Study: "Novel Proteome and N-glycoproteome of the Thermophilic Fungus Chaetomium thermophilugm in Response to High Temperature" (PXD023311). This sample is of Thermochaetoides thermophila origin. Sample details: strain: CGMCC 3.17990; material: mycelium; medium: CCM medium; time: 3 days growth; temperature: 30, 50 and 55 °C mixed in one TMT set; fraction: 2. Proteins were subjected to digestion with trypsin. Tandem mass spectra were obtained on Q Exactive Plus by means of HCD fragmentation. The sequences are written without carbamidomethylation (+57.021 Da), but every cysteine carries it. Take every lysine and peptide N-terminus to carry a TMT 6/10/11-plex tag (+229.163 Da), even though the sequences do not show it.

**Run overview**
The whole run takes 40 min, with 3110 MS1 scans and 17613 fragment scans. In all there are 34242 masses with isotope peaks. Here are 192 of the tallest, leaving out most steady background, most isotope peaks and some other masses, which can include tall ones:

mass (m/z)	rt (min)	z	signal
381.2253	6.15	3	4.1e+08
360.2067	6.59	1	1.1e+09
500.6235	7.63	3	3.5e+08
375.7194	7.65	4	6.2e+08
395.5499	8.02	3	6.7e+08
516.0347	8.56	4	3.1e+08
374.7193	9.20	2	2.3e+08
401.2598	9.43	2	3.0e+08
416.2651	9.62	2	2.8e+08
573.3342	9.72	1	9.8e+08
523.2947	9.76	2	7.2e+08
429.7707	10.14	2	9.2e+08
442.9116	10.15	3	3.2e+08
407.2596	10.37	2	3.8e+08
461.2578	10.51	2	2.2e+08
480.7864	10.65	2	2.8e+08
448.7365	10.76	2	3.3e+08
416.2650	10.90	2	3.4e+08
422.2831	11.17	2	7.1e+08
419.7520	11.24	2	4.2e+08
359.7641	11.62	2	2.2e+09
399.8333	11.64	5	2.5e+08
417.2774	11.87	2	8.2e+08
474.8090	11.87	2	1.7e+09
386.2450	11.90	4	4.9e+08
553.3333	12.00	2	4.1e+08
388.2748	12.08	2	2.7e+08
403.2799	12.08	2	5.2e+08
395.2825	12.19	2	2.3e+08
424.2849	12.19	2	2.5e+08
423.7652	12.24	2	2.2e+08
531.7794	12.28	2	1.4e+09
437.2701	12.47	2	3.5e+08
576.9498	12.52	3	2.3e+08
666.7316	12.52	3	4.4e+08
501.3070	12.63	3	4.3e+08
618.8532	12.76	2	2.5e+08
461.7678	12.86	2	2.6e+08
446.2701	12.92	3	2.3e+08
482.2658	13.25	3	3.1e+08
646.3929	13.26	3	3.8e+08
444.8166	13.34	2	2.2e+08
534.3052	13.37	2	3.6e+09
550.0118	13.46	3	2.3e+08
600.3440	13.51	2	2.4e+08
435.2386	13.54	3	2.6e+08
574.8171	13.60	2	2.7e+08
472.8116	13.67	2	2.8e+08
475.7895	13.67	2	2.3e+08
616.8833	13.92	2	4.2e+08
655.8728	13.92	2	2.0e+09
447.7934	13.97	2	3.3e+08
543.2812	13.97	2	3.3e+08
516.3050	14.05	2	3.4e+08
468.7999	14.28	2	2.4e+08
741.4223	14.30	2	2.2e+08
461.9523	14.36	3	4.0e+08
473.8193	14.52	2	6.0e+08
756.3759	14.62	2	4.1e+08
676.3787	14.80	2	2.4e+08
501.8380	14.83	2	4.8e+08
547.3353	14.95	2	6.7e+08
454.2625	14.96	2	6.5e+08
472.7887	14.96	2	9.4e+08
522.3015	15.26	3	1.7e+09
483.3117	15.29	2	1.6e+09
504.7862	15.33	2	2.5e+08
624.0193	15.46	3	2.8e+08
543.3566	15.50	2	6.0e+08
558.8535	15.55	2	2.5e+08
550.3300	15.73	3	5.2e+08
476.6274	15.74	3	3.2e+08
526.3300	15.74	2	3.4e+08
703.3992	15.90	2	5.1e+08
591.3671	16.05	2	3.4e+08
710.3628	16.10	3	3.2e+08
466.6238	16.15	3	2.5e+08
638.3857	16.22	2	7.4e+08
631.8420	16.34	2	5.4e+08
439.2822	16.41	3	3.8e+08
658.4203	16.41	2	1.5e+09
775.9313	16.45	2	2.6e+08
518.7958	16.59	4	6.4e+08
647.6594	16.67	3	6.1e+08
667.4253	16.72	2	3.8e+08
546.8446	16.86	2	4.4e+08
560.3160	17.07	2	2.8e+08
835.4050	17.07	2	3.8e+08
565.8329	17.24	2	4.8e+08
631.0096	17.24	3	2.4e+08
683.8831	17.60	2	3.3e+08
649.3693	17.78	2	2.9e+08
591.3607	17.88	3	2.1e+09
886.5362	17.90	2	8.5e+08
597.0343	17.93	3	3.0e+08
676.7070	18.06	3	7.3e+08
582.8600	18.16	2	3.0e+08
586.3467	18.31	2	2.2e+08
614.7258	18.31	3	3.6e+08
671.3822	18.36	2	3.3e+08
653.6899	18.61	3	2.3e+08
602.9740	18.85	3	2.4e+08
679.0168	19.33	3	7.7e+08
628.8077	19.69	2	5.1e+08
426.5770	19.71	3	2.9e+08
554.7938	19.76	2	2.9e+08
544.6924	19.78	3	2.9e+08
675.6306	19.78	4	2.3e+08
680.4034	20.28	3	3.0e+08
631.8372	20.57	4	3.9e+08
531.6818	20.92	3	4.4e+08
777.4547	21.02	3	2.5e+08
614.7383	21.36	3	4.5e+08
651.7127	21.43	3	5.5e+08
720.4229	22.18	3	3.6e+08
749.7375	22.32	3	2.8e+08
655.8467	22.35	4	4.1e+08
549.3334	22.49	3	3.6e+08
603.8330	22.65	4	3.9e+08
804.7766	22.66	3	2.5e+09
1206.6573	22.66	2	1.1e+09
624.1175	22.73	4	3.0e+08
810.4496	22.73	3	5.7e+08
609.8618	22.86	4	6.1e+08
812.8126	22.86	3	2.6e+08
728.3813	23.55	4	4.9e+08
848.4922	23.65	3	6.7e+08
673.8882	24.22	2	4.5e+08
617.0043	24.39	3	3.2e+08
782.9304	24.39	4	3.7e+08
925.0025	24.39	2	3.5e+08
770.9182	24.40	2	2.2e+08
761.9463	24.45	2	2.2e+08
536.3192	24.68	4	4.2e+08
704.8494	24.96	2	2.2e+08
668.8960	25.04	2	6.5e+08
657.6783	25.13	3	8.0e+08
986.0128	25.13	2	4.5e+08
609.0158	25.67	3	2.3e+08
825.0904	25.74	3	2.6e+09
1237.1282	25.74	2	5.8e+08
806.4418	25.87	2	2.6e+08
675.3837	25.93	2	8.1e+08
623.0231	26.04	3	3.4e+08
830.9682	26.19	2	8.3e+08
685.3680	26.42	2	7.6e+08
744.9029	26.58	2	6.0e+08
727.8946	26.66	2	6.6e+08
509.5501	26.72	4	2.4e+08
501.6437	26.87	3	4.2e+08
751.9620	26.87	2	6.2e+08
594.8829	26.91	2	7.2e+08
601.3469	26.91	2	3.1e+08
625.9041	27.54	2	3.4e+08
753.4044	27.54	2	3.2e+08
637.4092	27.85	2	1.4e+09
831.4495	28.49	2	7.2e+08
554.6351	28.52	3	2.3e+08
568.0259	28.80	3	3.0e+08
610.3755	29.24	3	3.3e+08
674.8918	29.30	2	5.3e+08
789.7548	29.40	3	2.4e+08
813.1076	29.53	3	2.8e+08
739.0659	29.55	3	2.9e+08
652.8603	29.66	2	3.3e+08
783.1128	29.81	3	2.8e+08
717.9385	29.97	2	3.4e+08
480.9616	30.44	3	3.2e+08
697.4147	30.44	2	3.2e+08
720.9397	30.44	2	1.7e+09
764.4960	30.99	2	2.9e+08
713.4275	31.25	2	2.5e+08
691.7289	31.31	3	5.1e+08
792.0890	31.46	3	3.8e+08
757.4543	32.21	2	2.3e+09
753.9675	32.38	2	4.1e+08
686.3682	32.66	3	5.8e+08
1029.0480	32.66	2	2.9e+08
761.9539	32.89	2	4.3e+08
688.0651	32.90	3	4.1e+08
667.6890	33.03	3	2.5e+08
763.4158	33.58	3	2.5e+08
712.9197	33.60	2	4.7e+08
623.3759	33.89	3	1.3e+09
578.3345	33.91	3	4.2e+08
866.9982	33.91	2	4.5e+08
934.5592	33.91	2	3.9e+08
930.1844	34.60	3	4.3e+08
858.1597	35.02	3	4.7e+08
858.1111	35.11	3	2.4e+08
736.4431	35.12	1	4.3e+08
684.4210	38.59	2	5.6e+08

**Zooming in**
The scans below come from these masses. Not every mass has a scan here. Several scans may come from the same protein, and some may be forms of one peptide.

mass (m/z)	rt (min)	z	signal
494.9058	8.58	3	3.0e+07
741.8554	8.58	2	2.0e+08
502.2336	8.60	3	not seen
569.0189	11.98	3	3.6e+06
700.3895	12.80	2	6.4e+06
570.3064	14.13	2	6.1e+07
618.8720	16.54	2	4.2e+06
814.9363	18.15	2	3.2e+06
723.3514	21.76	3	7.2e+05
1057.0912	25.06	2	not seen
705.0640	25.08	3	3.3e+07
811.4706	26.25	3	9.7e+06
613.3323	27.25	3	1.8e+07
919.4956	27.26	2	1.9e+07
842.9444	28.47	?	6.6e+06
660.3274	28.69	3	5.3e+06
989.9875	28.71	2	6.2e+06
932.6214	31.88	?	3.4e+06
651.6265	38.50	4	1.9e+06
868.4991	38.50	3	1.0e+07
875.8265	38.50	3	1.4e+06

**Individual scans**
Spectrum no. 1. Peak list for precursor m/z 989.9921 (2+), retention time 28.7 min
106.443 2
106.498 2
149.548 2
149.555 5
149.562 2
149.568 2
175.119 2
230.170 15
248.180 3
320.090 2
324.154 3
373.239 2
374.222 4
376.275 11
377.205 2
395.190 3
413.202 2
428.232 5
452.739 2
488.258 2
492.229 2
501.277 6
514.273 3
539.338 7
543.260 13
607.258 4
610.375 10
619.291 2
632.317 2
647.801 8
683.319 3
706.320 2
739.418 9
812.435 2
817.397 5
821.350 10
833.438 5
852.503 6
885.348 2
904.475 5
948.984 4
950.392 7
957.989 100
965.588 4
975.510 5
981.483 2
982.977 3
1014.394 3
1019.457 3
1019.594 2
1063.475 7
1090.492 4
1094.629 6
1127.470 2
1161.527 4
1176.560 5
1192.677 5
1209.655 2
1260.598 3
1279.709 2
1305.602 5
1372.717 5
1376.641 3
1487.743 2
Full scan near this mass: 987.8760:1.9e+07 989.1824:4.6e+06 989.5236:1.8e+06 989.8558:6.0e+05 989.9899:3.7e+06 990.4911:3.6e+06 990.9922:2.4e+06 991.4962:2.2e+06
Annotation:
mz,ion
376.275,y1
539.338,y2
610.375,y3
739.418,y4
852.503,y5
965.588,y6
1094.629,y7
1209.655,y8
1372.717,y9
1487.743,y10
377.205,b1
492.229,b2
607.258,b3
885.348,b5
1014.394,b6
1127.470,b7
428.232,b2-CH4SO
543.260,b3-CH4SO
706.320,b4-CH4SO
821.350,b5-CH4SO
950.392,b6-CH4SO
1063.475,b7-CH4SO
1176.560,b8-CH4SO
1305.602,b9-CH4SO
1376.641,b10-CH4SO
957.989,p-CH4SO²⁺
981.483,p-NH3²⁺
230.170,whole tag
Peptide: M[Oxidation]DDYDELIEAYK
Probability: 99%
Source protein: asparagine--tRNA ligase (CTHT_0069950, G0SHG6, Chaetomium thermophilum)

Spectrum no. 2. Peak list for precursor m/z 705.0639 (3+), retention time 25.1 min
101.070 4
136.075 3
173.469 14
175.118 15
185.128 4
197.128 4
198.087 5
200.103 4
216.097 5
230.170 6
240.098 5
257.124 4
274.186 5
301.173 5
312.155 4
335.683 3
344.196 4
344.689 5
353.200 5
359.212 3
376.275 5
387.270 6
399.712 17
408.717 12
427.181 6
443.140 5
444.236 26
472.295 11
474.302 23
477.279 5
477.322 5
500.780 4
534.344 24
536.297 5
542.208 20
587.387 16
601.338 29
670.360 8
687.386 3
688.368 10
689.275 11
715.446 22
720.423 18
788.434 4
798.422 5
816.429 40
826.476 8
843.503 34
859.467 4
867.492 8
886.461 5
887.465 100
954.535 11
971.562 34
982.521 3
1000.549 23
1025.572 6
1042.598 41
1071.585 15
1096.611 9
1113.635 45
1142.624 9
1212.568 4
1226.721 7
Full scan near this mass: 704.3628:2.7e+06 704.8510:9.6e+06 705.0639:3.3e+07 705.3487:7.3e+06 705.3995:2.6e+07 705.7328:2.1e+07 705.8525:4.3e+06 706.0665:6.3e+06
Annotation:
mz,ion
175.118,y1
274.186,y2
387.270,y3
474.302,y4
587.387,y5
715.446,y6
843.503,y7
971.562,y8
1042.598,y9
1113.635,y10
1226.721,y11
359.212,b1
472.295,b2
601.338,b3
688.368,b4
816.429,b5
887.465,b6
1000.549,b7
1071.585,b8
1142.624,b9
826.476,y7-NH3
954.535,y8-NH3
477.279,y8-H2O²⁺
1025.572,y9-NH3
1096.611,y10-NH3
670.360,b4-H2O
798.422,b5-H2O
788.434,a5
859.467,a6
185.128,internal AI
198.087,internal SQ-H2O
200.103,internal QA
216.097,internal SQ
257.124,internal QQ
101.070,immonium Q
230.170,whole tag
Peptide: EIESQAIAAQQQISLVR
Probability: 99%
Source protein: Uncharacterized protein (CTHT_0003040, G0RZI1, Chaetomium thermophilum)

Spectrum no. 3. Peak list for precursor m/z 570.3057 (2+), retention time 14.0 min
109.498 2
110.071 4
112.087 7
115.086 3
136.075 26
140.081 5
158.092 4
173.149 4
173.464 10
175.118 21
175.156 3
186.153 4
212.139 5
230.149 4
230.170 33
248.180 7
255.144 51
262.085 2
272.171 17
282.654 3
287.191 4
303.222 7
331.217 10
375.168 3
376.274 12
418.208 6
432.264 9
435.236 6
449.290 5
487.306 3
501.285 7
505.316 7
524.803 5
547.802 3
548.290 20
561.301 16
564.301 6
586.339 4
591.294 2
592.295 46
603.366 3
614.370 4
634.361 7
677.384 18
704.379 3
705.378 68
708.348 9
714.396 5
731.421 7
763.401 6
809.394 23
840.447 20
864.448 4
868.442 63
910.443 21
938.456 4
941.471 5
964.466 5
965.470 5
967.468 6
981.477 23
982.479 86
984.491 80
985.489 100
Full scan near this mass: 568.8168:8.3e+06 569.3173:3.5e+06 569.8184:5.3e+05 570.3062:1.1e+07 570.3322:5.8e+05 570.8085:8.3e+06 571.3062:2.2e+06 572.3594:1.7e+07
Annotation:
mz,ion
175.118,y1
272.171,y2
435.236,y3
708.348,y5
809.394,y6
331.217,b1
432.264,b2
592.295,b3
705.378,b4
868.442,b5
158.092,y1-NH3
255.144,y2-NH3
418.208,y3-NH3
303.222,a1
564.301,a3
677.384,a4
840.447,a5
561.301,p-H2O²⁺
262.085,internal TC
375.168,internal TCL
112.087,immonium R-NH3
136.075,immonium Y
230.170,whole tag
Peptide: TTCLYPR
Probability: 99%
Source protein: asparagine--tRNA ligase (CTHT_0069950, G0SHG6, Chaetomium thermophilum)

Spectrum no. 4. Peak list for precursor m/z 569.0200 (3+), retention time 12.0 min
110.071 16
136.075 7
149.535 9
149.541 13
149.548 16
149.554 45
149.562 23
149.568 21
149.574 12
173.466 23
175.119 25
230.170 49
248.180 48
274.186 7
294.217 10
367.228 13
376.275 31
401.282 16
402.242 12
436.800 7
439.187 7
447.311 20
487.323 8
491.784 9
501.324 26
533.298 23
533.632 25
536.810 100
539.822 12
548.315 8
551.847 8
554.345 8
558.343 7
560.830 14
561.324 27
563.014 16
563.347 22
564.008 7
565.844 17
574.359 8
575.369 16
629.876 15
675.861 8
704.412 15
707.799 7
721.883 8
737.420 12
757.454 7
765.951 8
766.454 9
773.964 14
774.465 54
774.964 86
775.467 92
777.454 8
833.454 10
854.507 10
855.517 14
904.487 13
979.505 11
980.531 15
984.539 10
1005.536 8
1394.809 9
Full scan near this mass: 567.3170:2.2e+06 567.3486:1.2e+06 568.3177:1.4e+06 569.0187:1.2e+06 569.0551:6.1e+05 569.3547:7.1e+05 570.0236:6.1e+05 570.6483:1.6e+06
Annotation:
mz,ion
376.275,y1
447.311,y2
575.369,y3
704.412,y4
833.454,y5
904.487,y6
1005.536,y7
294.217,b1²⁺
401.282,b3²⁺
436.800,b4²⁺
501.324,b5²⁺
565.844,b6²⁺
629.876,b7²⁺
558.343,y3-NH3
563.014,p-H2O³⁺
563.347,p-NH3³⁺
230.170,whole tag
Peptide: KLTAEEQAK
Probability: 99%
Source protein: Ribosomal protein L19 (CTHT_0047080, G0S9T3, Chaetomium thermophilum)

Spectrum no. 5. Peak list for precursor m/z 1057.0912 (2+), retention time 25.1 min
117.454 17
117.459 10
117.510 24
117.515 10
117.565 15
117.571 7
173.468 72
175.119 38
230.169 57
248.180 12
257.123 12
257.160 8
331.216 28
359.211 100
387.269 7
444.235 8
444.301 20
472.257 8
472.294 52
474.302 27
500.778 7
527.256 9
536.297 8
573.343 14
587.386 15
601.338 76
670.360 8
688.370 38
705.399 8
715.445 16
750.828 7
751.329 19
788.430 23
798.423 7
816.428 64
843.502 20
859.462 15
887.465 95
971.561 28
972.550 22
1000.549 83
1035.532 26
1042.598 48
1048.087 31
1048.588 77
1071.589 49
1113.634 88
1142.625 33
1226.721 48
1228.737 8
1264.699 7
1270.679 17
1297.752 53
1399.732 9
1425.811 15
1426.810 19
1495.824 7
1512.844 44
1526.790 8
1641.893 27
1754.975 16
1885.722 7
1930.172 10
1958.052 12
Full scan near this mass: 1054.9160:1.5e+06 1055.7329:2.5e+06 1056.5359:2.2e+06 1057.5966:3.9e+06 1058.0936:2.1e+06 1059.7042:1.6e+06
The same neutral mass as scan 2, at another charge and at about the same time. Recurring here: scan 2's y4, y5, y6, y7, y8, y9, y10 and y11.
Annotation:
mz,ion
175.119,y1
387.269,y3
474.302,y4
587.386,y5
715.445,y6
843.502,y7
971.561,y8
1042.598,y9
1113.634,y10
1226.721,y11
1297.752,y12
1425.811,y13
1512.844,y14
1641.893,y15
1754.975,y16
359.211,b1
472.294,b2
601.338,b3
688.370,b4
816.428,b5
887.465,b6
1000.549,b7
1071.589,b8
1142.625,b9
1270.679,b10
1526.790,b12
257.160,y2-NH3
1495.824,y14-NH3
670.360,b4-H2O
798.423,b5-H2O
331.216,a1
444.301,a2
573.343,a3
788.430,a5
972.550,a7
1048.087,p-H2O²⁺
1048.588,p-NH3²⁺
257.123,internal QQ
230.169,whole tag
1426.810,y13 13C
Peptide: EIESQAIAAQQQISLVR
Probability: 99%
Source protein: Uncharacterized protein (CTHT_0003040, G0RZI1, Chaetomium thermophilum)

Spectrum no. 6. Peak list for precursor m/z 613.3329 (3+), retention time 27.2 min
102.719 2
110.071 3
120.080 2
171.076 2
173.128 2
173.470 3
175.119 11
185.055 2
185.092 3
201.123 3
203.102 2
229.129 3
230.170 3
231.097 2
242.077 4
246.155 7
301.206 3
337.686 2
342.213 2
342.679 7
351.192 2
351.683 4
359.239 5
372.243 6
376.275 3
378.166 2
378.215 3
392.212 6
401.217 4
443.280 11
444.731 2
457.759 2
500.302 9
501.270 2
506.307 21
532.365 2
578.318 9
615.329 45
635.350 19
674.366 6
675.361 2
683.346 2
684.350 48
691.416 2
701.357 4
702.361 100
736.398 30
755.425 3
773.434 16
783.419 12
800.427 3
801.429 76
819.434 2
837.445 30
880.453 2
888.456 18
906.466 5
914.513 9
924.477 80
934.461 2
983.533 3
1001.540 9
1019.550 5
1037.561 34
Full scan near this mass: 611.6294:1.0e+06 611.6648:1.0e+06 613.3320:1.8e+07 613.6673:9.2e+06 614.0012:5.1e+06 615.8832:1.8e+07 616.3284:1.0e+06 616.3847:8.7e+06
Annotation:
mz,ion
175.119,y1
246.155,y2
359.239,y3
506.307,y4
635.350,y5
736.398,y6
837.445,y7
924.477,y8
1037.561,y9
301.206,b1
372.243,b2
443.280,b3
500.302,b4
615.329,b5
702.361,b6
801.429,b7
914.513,b8
1001.540,b9
229.129,y2-NH3
342.213,y3-NH3
819.434,y7-H2O
906.466,y8-H2O
1019.550,y9-H2O
684.350,b6-H2O
783.419,b7-H2O
983.533,b9-H2O
674.366,a6
773.434,a7
173.128,internal LS-CO
185.092,internal TT-H2O
201.123,internal LS
203.102,internal TT
231.097,internal TE
378.166,internal TEF
120.080,immonium F
230.170,whole tag
Peptide: AAAGDSVLSTTEFLAR
Probability: 99%
Source protein: t-SNARE coiled-coil homology domain-containing protein (CTHT_0062890, G0SE89, Chaetomium thermophilum)

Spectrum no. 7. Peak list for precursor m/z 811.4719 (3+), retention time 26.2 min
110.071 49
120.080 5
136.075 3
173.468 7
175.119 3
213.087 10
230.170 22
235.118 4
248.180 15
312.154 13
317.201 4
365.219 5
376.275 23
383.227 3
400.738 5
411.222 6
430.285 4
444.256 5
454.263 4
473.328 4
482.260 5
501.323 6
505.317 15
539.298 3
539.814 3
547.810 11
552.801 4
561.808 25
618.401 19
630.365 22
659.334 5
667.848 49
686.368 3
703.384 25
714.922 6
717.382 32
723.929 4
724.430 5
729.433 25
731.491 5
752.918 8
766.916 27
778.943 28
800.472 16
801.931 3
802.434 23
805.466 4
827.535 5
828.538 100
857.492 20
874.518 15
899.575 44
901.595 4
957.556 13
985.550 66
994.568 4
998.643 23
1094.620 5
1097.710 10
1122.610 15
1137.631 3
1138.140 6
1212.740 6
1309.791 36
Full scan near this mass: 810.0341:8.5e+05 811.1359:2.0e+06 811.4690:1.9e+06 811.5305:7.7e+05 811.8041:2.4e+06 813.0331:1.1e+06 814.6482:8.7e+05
Annotation:
mz,ion
376.275,y1
505.317,y2
618.401,y3
731.491,y4
828.538,y5
899.575,y6
998.643,y7
1097.710,y8
1212.740,y9
1309.791,y10
723.929,y11²⁺
317.201,b1
430.285,b2
501.323,b3
630.365,b4
729.433,b5
800.472,b6
857.492,b7
985.550,b8
1122.610,b9
561.808,b9²⁺
667.848,b11²⁺
717.382,b12²⁺
766.916,b13²⁺
802.434,b14²⁺
714.922,y11-H2O²⁺
552.801,b9-H2O²⁺
659.334,b11-NH3²⁺
473.328,a3
957.556,a8
1094.620,a9
805.466,p-NH3³⁺
213.087,internal PD
235.118,internal HP
312.154,internal PDV
411.222,internal PDVV
482.260,internal PDVVA
110.071,immonium H
230.170,whole tag
724.430,y11²⁺ 13C
Peptide: SLAEVAGQHPDVVAPILEK with an M+1 precursor
Probability: 99%
Source protein: Ribosomal protein L19 (CTHT_0047080, G0S9T3, Chaetomium thermophilum)

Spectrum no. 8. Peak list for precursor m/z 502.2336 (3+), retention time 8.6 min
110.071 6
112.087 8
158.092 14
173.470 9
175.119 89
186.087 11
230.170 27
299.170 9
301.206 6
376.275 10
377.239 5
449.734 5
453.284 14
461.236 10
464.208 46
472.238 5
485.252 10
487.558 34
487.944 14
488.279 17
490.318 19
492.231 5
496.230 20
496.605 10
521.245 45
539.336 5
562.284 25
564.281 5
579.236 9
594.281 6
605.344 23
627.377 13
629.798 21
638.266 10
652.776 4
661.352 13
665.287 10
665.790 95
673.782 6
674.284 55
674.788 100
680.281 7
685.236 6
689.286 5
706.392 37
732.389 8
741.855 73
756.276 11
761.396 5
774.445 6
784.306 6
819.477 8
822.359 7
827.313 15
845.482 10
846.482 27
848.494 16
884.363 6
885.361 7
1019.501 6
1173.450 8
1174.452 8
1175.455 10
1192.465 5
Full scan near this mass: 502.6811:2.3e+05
Annotation: none made
Peptide: unassigned

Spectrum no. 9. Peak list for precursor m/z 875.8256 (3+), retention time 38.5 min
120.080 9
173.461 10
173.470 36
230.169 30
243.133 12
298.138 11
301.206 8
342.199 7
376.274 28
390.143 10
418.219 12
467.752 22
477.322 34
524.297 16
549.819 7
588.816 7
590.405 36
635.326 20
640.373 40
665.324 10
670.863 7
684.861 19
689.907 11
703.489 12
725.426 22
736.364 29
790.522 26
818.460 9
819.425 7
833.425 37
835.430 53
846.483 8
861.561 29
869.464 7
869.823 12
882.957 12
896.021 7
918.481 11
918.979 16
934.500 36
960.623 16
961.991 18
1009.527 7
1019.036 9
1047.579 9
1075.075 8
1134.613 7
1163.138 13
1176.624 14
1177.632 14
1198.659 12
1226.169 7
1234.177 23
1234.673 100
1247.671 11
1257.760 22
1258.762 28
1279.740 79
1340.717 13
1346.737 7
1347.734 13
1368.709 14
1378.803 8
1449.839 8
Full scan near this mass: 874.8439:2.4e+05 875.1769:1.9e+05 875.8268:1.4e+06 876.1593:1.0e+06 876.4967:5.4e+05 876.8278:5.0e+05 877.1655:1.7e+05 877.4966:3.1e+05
Annotation: none made
Peptide: no peptide assigned

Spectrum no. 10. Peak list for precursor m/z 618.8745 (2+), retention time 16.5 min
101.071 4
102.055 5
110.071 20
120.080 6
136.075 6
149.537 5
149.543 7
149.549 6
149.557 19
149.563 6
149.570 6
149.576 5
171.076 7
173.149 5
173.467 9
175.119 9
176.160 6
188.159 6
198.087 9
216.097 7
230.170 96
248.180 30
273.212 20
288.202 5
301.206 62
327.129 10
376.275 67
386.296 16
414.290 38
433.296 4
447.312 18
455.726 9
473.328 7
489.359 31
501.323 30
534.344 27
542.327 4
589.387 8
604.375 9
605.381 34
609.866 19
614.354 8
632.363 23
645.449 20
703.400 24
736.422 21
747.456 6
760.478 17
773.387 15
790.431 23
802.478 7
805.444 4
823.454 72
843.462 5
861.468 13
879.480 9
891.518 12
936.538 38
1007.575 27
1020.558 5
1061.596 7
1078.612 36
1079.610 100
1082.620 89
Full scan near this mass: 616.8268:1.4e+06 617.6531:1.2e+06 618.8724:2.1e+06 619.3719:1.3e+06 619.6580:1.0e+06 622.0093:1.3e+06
Annotation:
mz,ion
376.275,y1
447.312,y2
534.344,y3
605.381,y4
736.422,y5
823.454,y6
936.538,y7
301.206,b1
414.290,b2
501.323,b3
632.363,b4
703.400,b5
790.431,b6
861.468,b7
805.444,y6-H2O
614.354,b4-H2O
843.462,b7-H2O
273.212,a1
386.296,a2
473.328,a3
609.866,p-H2O²⁺
230.170,whole tag
Peptide: AISMASAK
Probability: 99%
Source protein: DASH complex subunit DAD2 (DAD2, G0RZB3, Chaetomium thermophilum)

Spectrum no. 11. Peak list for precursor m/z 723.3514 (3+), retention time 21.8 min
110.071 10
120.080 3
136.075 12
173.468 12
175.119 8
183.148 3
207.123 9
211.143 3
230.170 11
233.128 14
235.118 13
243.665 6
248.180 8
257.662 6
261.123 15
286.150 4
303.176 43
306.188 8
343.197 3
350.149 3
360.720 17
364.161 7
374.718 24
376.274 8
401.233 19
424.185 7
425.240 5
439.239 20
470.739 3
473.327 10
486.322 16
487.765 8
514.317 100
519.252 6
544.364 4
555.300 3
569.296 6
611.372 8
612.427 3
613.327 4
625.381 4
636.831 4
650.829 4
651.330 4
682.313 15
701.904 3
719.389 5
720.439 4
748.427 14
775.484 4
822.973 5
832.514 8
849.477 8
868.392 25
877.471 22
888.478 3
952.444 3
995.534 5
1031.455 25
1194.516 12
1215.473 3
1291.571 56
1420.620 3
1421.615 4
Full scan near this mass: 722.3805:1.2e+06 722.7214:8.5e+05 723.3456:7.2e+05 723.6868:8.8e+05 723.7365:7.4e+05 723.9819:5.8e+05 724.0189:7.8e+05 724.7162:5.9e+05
Annotation:
mz,ion
175.119,y1
303.176,y2
519.252,y4
682.313,y5
868.392,y6
1031.455,y7
1194.516,y8
1291.571,y9
1420.620,y10
401.233,b2
514.317,b3
611.372,b4
748.427,b5
374.718,b5²⁺
877.471,b6
439.239,b6²⁺
487.765,b7²⁺
569.296,b8²⁺
650.829,b9²⁺
286.150,y2-NH3
486.322,a3
849.477,a6
183.148,internal IP-CO
207.123,internal PH-CO
211.143,internal IP
233.128,internal PY-CO
235.118,internal PH
261.123,internal PY
350.149,internal YW
364.161,internal PHE
424.185,internal PYY
110.071,immonium H
136.075,immonium Y
230.170,whole tag
651.330,b9²⁺ 13C
1421.615,y10 13C
Peptide: NGIPHEPYYWYTDQR
Probability: 99%
Source protein: asparagine--tRNA ligase (CTHT_0069950, G0SHG6, Chaetomium thermophilum)

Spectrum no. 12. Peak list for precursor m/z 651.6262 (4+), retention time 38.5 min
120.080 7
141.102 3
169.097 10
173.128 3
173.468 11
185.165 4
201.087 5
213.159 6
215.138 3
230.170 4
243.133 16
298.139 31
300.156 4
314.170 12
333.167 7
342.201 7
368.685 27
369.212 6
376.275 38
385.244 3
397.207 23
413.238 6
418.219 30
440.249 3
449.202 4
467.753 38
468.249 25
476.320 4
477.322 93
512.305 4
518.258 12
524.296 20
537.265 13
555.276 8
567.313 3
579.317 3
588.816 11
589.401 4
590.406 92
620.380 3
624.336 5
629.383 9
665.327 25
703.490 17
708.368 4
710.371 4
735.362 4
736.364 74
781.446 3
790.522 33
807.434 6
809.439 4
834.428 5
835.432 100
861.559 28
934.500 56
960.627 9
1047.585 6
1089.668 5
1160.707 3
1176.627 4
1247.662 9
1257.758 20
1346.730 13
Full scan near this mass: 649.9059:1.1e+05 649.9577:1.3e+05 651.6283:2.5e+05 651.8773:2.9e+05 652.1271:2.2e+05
Annotation:
mz,ion
376.275,y1
477.322,y2
590.406,y3
703.490,y4
790.522,y5
861.559,y6
960.627,y7
1089.668,y8
1160.707,y9
1257.758,y10
629.383,y10²⁺
518.258,b3
665.327,b4
736.364,b5
835.432,b6
934.500,b7
1047.585,b8
1176.627,b9
1247.662,b10
1346.730,b11
620.380,y10-H2O²⁺
708.368,a5
807.434,a6
141.102,internal PA-CO
169.097,internal PA
185.165,internal VL-CO
201.087,internal EA
213.159,internal VL
215.138,internal IT
243.133,internal LE
298.139,internal PAE
300.156,internal EAV
314.170,internal LEA
342.201,internal VLE
385.244,internal ASII
397.207,internal EAVP
413.238,internal VLEA
555.276,internal PAEVAS
120.080,immonium F
230.170,whole tag
Peptide: AGCFAVVLEAVPAEVASIITK
Probability: 99%
Source protein: 3-methyl-2-oxobutanoate hydroxymethyltransferase (CTHT_0040620, G0SA12, Chaetomium thermophilum)

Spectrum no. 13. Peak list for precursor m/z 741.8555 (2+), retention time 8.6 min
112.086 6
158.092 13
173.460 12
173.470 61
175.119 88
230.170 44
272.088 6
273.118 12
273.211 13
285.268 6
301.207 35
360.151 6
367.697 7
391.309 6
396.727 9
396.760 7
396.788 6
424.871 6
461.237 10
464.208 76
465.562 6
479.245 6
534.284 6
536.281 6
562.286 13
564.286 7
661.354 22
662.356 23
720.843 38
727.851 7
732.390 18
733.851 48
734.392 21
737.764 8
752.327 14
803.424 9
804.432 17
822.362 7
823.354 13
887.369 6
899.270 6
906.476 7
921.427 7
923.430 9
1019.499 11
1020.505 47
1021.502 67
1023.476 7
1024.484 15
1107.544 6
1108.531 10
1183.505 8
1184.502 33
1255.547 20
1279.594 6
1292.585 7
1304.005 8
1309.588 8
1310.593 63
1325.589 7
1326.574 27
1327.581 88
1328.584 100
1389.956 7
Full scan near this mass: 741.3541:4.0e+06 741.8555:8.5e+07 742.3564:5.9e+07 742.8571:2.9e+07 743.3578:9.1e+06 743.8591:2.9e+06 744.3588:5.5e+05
Annotation:
mz,ion
175.119,y1
464.208,y4
822.362,y8
921.427,y9
301.207,b1
461.237,b2
562.286,b3
661.354,b4
732.390,b5
803.424,b6
1019.499,b8
158.092,y1-NH3
273.118,y2-NH3
360.151,y3-NH3
273.211,a1
534.284,a3
112.086,immonium R-NH3
230.170,whole tag
Peptide: ACTVAATDSSDR
Probability: 99%
Source protein: Alkaline protease-like protein (CTHT_0040330, G0S9Y5, Chaetomium thermophilum)

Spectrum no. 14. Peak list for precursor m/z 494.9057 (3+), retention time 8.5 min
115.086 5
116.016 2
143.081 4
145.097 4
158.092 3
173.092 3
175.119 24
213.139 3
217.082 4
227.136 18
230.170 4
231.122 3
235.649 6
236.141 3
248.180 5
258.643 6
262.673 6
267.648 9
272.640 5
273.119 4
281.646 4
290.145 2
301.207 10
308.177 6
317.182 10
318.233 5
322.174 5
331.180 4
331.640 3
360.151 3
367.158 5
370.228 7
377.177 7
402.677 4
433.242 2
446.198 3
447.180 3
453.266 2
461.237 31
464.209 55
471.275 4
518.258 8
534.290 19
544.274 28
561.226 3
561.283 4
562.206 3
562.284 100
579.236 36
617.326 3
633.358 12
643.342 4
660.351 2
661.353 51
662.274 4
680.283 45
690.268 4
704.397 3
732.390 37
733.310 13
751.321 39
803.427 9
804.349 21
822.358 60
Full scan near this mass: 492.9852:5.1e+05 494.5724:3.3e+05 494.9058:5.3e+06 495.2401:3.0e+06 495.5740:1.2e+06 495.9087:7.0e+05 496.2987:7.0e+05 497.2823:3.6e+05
Same neutral mass as scan 13, at another charge and at about the same time. The peaks in common include scan 13's b2, b3, b4, b5, b6, y1, y4 and y8.
Annotation:
mz,ion
175.119,y1
290.145,y2
377.177,y3
464.209,y4
579.236,y5
680.283,y6
751.321,y7
822.358,y8
301.207,b1
461.237,b2
562.284,b3
661.353,b4
732.390,b5
803.427,b6
158.092,y1-NH3
273.119,y2-NH3
360.151,y3-NH3
446.198,y4-H2O
447.180,y4-NH3
561.226,y5-H2O
562.206,y5-NH3
662.274,y6-H2O
331.640,y6-H2O²⁺
733.310,y7-H2O
367.158,y7-H2O²⁺
804.349,y8-H2O
402.677,y8-H2O²⁺
544.274,b3-H2O
643.342,b4-H2O
433.242,a2
534.290,a3
633.358,a4
704.397,a5
115.086,internal AA-CO
143.081,internal AA
145.097,internal AT-CO
173.092,internal AT
217.082,internal TD
230.170,whole tag
Peptide: ACTVAATDSSDR
Probability: 99%
Source protein: Alkaline protease-like protein (CTHT_0040330, G0S9Y5, Chaetomium thermophilum)

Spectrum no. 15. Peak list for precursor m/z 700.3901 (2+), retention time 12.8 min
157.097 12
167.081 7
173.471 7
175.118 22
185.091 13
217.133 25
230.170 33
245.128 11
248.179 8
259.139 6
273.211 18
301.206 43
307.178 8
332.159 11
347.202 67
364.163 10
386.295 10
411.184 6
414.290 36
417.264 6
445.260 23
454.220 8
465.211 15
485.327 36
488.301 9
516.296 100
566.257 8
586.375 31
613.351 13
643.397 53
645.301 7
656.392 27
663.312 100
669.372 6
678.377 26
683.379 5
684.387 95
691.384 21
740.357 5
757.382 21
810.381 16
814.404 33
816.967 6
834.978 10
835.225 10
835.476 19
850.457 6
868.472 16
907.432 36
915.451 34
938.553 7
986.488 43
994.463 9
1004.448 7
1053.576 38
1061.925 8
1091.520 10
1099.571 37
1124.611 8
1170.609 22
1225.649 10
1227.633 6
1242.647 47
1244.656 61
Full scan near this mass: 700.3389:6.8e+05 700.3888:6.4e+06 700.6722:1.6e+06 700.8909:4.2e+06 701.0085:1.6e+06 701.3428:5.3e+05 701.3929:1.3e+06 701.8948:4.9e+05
Annotation:
mz,ion
175.118,y1
347.202,y3
757.382,y7
814.404,y8
915.451,y9
986.488,y10
1099.571,y11
301.206,b1
414.290,b2
485.327,b3
586.375,b4
643.397,b5
938.553,b8
1053.576,b9
1124.611,b10
1225.649,b11
259.139,y2-NH3
740.357,y7-NH3
273.211,a1
386.295,a2
691.384,p-H2O²⁺
411.184,internal PPTD
230.170,whole tag
Peptide: ALATGPPTDATR
Probability: 99%
Source protein: Ribosomal protein L19 (CTHT_0047080, G0S9T3, Chaetomium thermophilum)

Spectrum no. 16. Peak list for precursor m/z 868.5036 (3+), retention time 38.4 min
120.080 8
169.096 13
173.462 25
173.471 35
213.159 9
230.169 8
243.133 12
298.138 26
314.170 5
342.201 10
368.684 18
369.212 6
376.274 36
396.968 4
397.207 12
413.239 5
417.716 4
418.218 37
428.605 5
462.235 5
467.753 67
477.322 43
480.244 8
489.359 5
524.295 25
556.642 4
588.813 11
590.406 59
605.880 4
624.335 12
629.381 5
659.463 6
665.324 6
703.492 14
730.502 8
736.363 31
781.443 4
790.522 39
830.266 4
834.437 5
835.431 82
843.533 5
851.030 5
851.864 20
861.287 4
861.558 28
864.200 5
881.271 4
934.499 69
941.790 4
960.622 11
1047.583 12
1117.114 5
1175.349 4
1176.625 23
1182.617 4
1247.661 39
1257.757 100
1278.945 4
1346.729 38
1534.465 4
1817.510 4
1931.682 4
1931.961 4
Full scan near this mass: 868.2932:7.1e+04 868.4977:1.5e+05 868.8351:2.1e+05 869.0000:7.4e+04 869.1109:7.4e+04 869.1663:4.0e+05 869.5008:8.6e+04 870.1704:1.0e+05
Same neutral mass as scan 12, in a different charge state and at about the same time. Shared peaks include scan 12's y2, y3, y4, y5, y6, y7, y10 and y10²⁺.
Annotation:
mz,ion
376.274,y1
477.322,y2
590.406,y3
703.492,y4
790.522,y5
861.558,y6
960.622,y7
1257.757,y10
629.381,y10²⁺
665.324,b4
736.363,b5
835.431,b6
934.499,b7
1047.583,b8
1176.625,b9
1247.661,b10
1346.729,b11
169.096,internal PA
213.159,internal VL
243.133,internal LE
298.138,internal PAE
314.170,internal LEA
342.201,internal VLE
397.207,internal EAVP
413.239,internal VLEA
120.080,immonium F
230.169,whole tag
Peptide: AGCFAVVLEAVPAEVASIITK
Probability: 99%
Source protein: 3-methyl-2-oxobutanoate hydroxymethyltransferase (CTHT_0040620, G0SA12, Chaetomium thermophilum)

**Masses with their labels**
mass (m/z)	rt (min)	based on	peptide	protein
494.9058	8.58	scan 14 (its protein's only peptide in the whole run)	ACTVAATDSSDR	Alkaline protease-like protein (G0S9Y5) (rests on one peptide)
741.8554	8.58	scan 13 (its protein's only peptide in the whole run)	ACTVAATDSSDR	Alkaline protease-like protein (G0S9Y5) (rests on one peptide)
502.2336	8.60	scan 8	unknown	-
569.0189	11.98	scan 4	KLTAEEQAK	Ribosomal protein L19 (G0S9T3)
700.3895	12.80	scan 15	ALATGPPTDATR	Ribosomal protein L19 (G0S9T3)
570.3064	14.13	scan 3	TTCLYPR	asparagine--tRNA ligase (G0SHG6)
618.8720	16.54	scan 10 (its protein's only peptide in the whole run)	AISMASAK	DAD2 (rests on one peptide)
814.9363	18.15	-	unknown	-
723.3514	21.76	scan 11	NGIPHEPYYWYTDQR	asparagine--tRNA ligase (G0SHG6)
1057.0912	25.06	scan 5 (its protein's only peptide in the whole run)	EIESQAIAAQQQISLVR	Uncharacterized protein (G0RZI1) (rests on one peptide)
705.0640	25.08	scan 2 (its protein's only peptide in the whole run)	EIESQAIAAQQQISLVR	Uncharacterized protein (G0RZI1) (rests on one peptide)
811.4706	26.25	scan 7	SLAEVAGQHPDVVAPILEK with an M+1 precursor	Ribosomal protein L19 (G0S9T3)
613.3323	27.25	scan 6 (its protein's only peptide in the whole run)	AAAGDSVLSTTEFLAR	t-SNARE coiled-coil homology domain-containing protein (G0SE89) (rests on one peptide)
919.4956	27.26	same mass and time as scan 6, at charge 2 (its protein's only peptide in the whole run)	AAAGDSVLSTTEFLAR	t-SNARE coiled-coil homology domain-containing protein (G0SE89) (rests on one peptide)
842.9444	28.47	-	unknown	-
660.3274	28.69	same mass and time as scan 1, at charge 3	M[Oxidation]DDYDELIEAYK	asparagine--tRNA ligase (G0SHG6)
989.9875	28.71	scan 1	M[Oxidation]DDYDELIEAYK	asparagine--tRNA ligase (G0SHG6)
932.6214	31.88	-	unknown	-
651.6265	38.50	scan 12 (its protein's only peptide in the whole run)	AGCFAVVLEAVPAEVASIITK	3-methyl-2-oxobutanoate hydroxymethyltransferase (G0SA12) (rests on one peptide)
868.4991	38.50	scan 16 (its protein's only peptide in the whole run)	AGCFAVVLEAVPAEVASIITK	3-methyl-2-oxobutanoate hydroxymethyltransferase (G0SA12) (rests on one peptide)
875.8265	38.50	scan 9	unknown	-

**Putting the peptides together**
- Scans 1, 3 and 11: 3 peptides of asparagine--tRNA ligase (CTHT_0069950, G0SHG6, Chaetomium thermophilum). These scans cover residues 518-529, 531-545 and 574-580 of its 587 residues.
- Scans 4, 7 and 15: 3 peptides of Ribosomal protein L19 (CTHT_0047080, G0S9T3, Chaetomium thermophilum). These scans cover residues 839-847, 878-889 and 1162-1180 of its 2898 residues.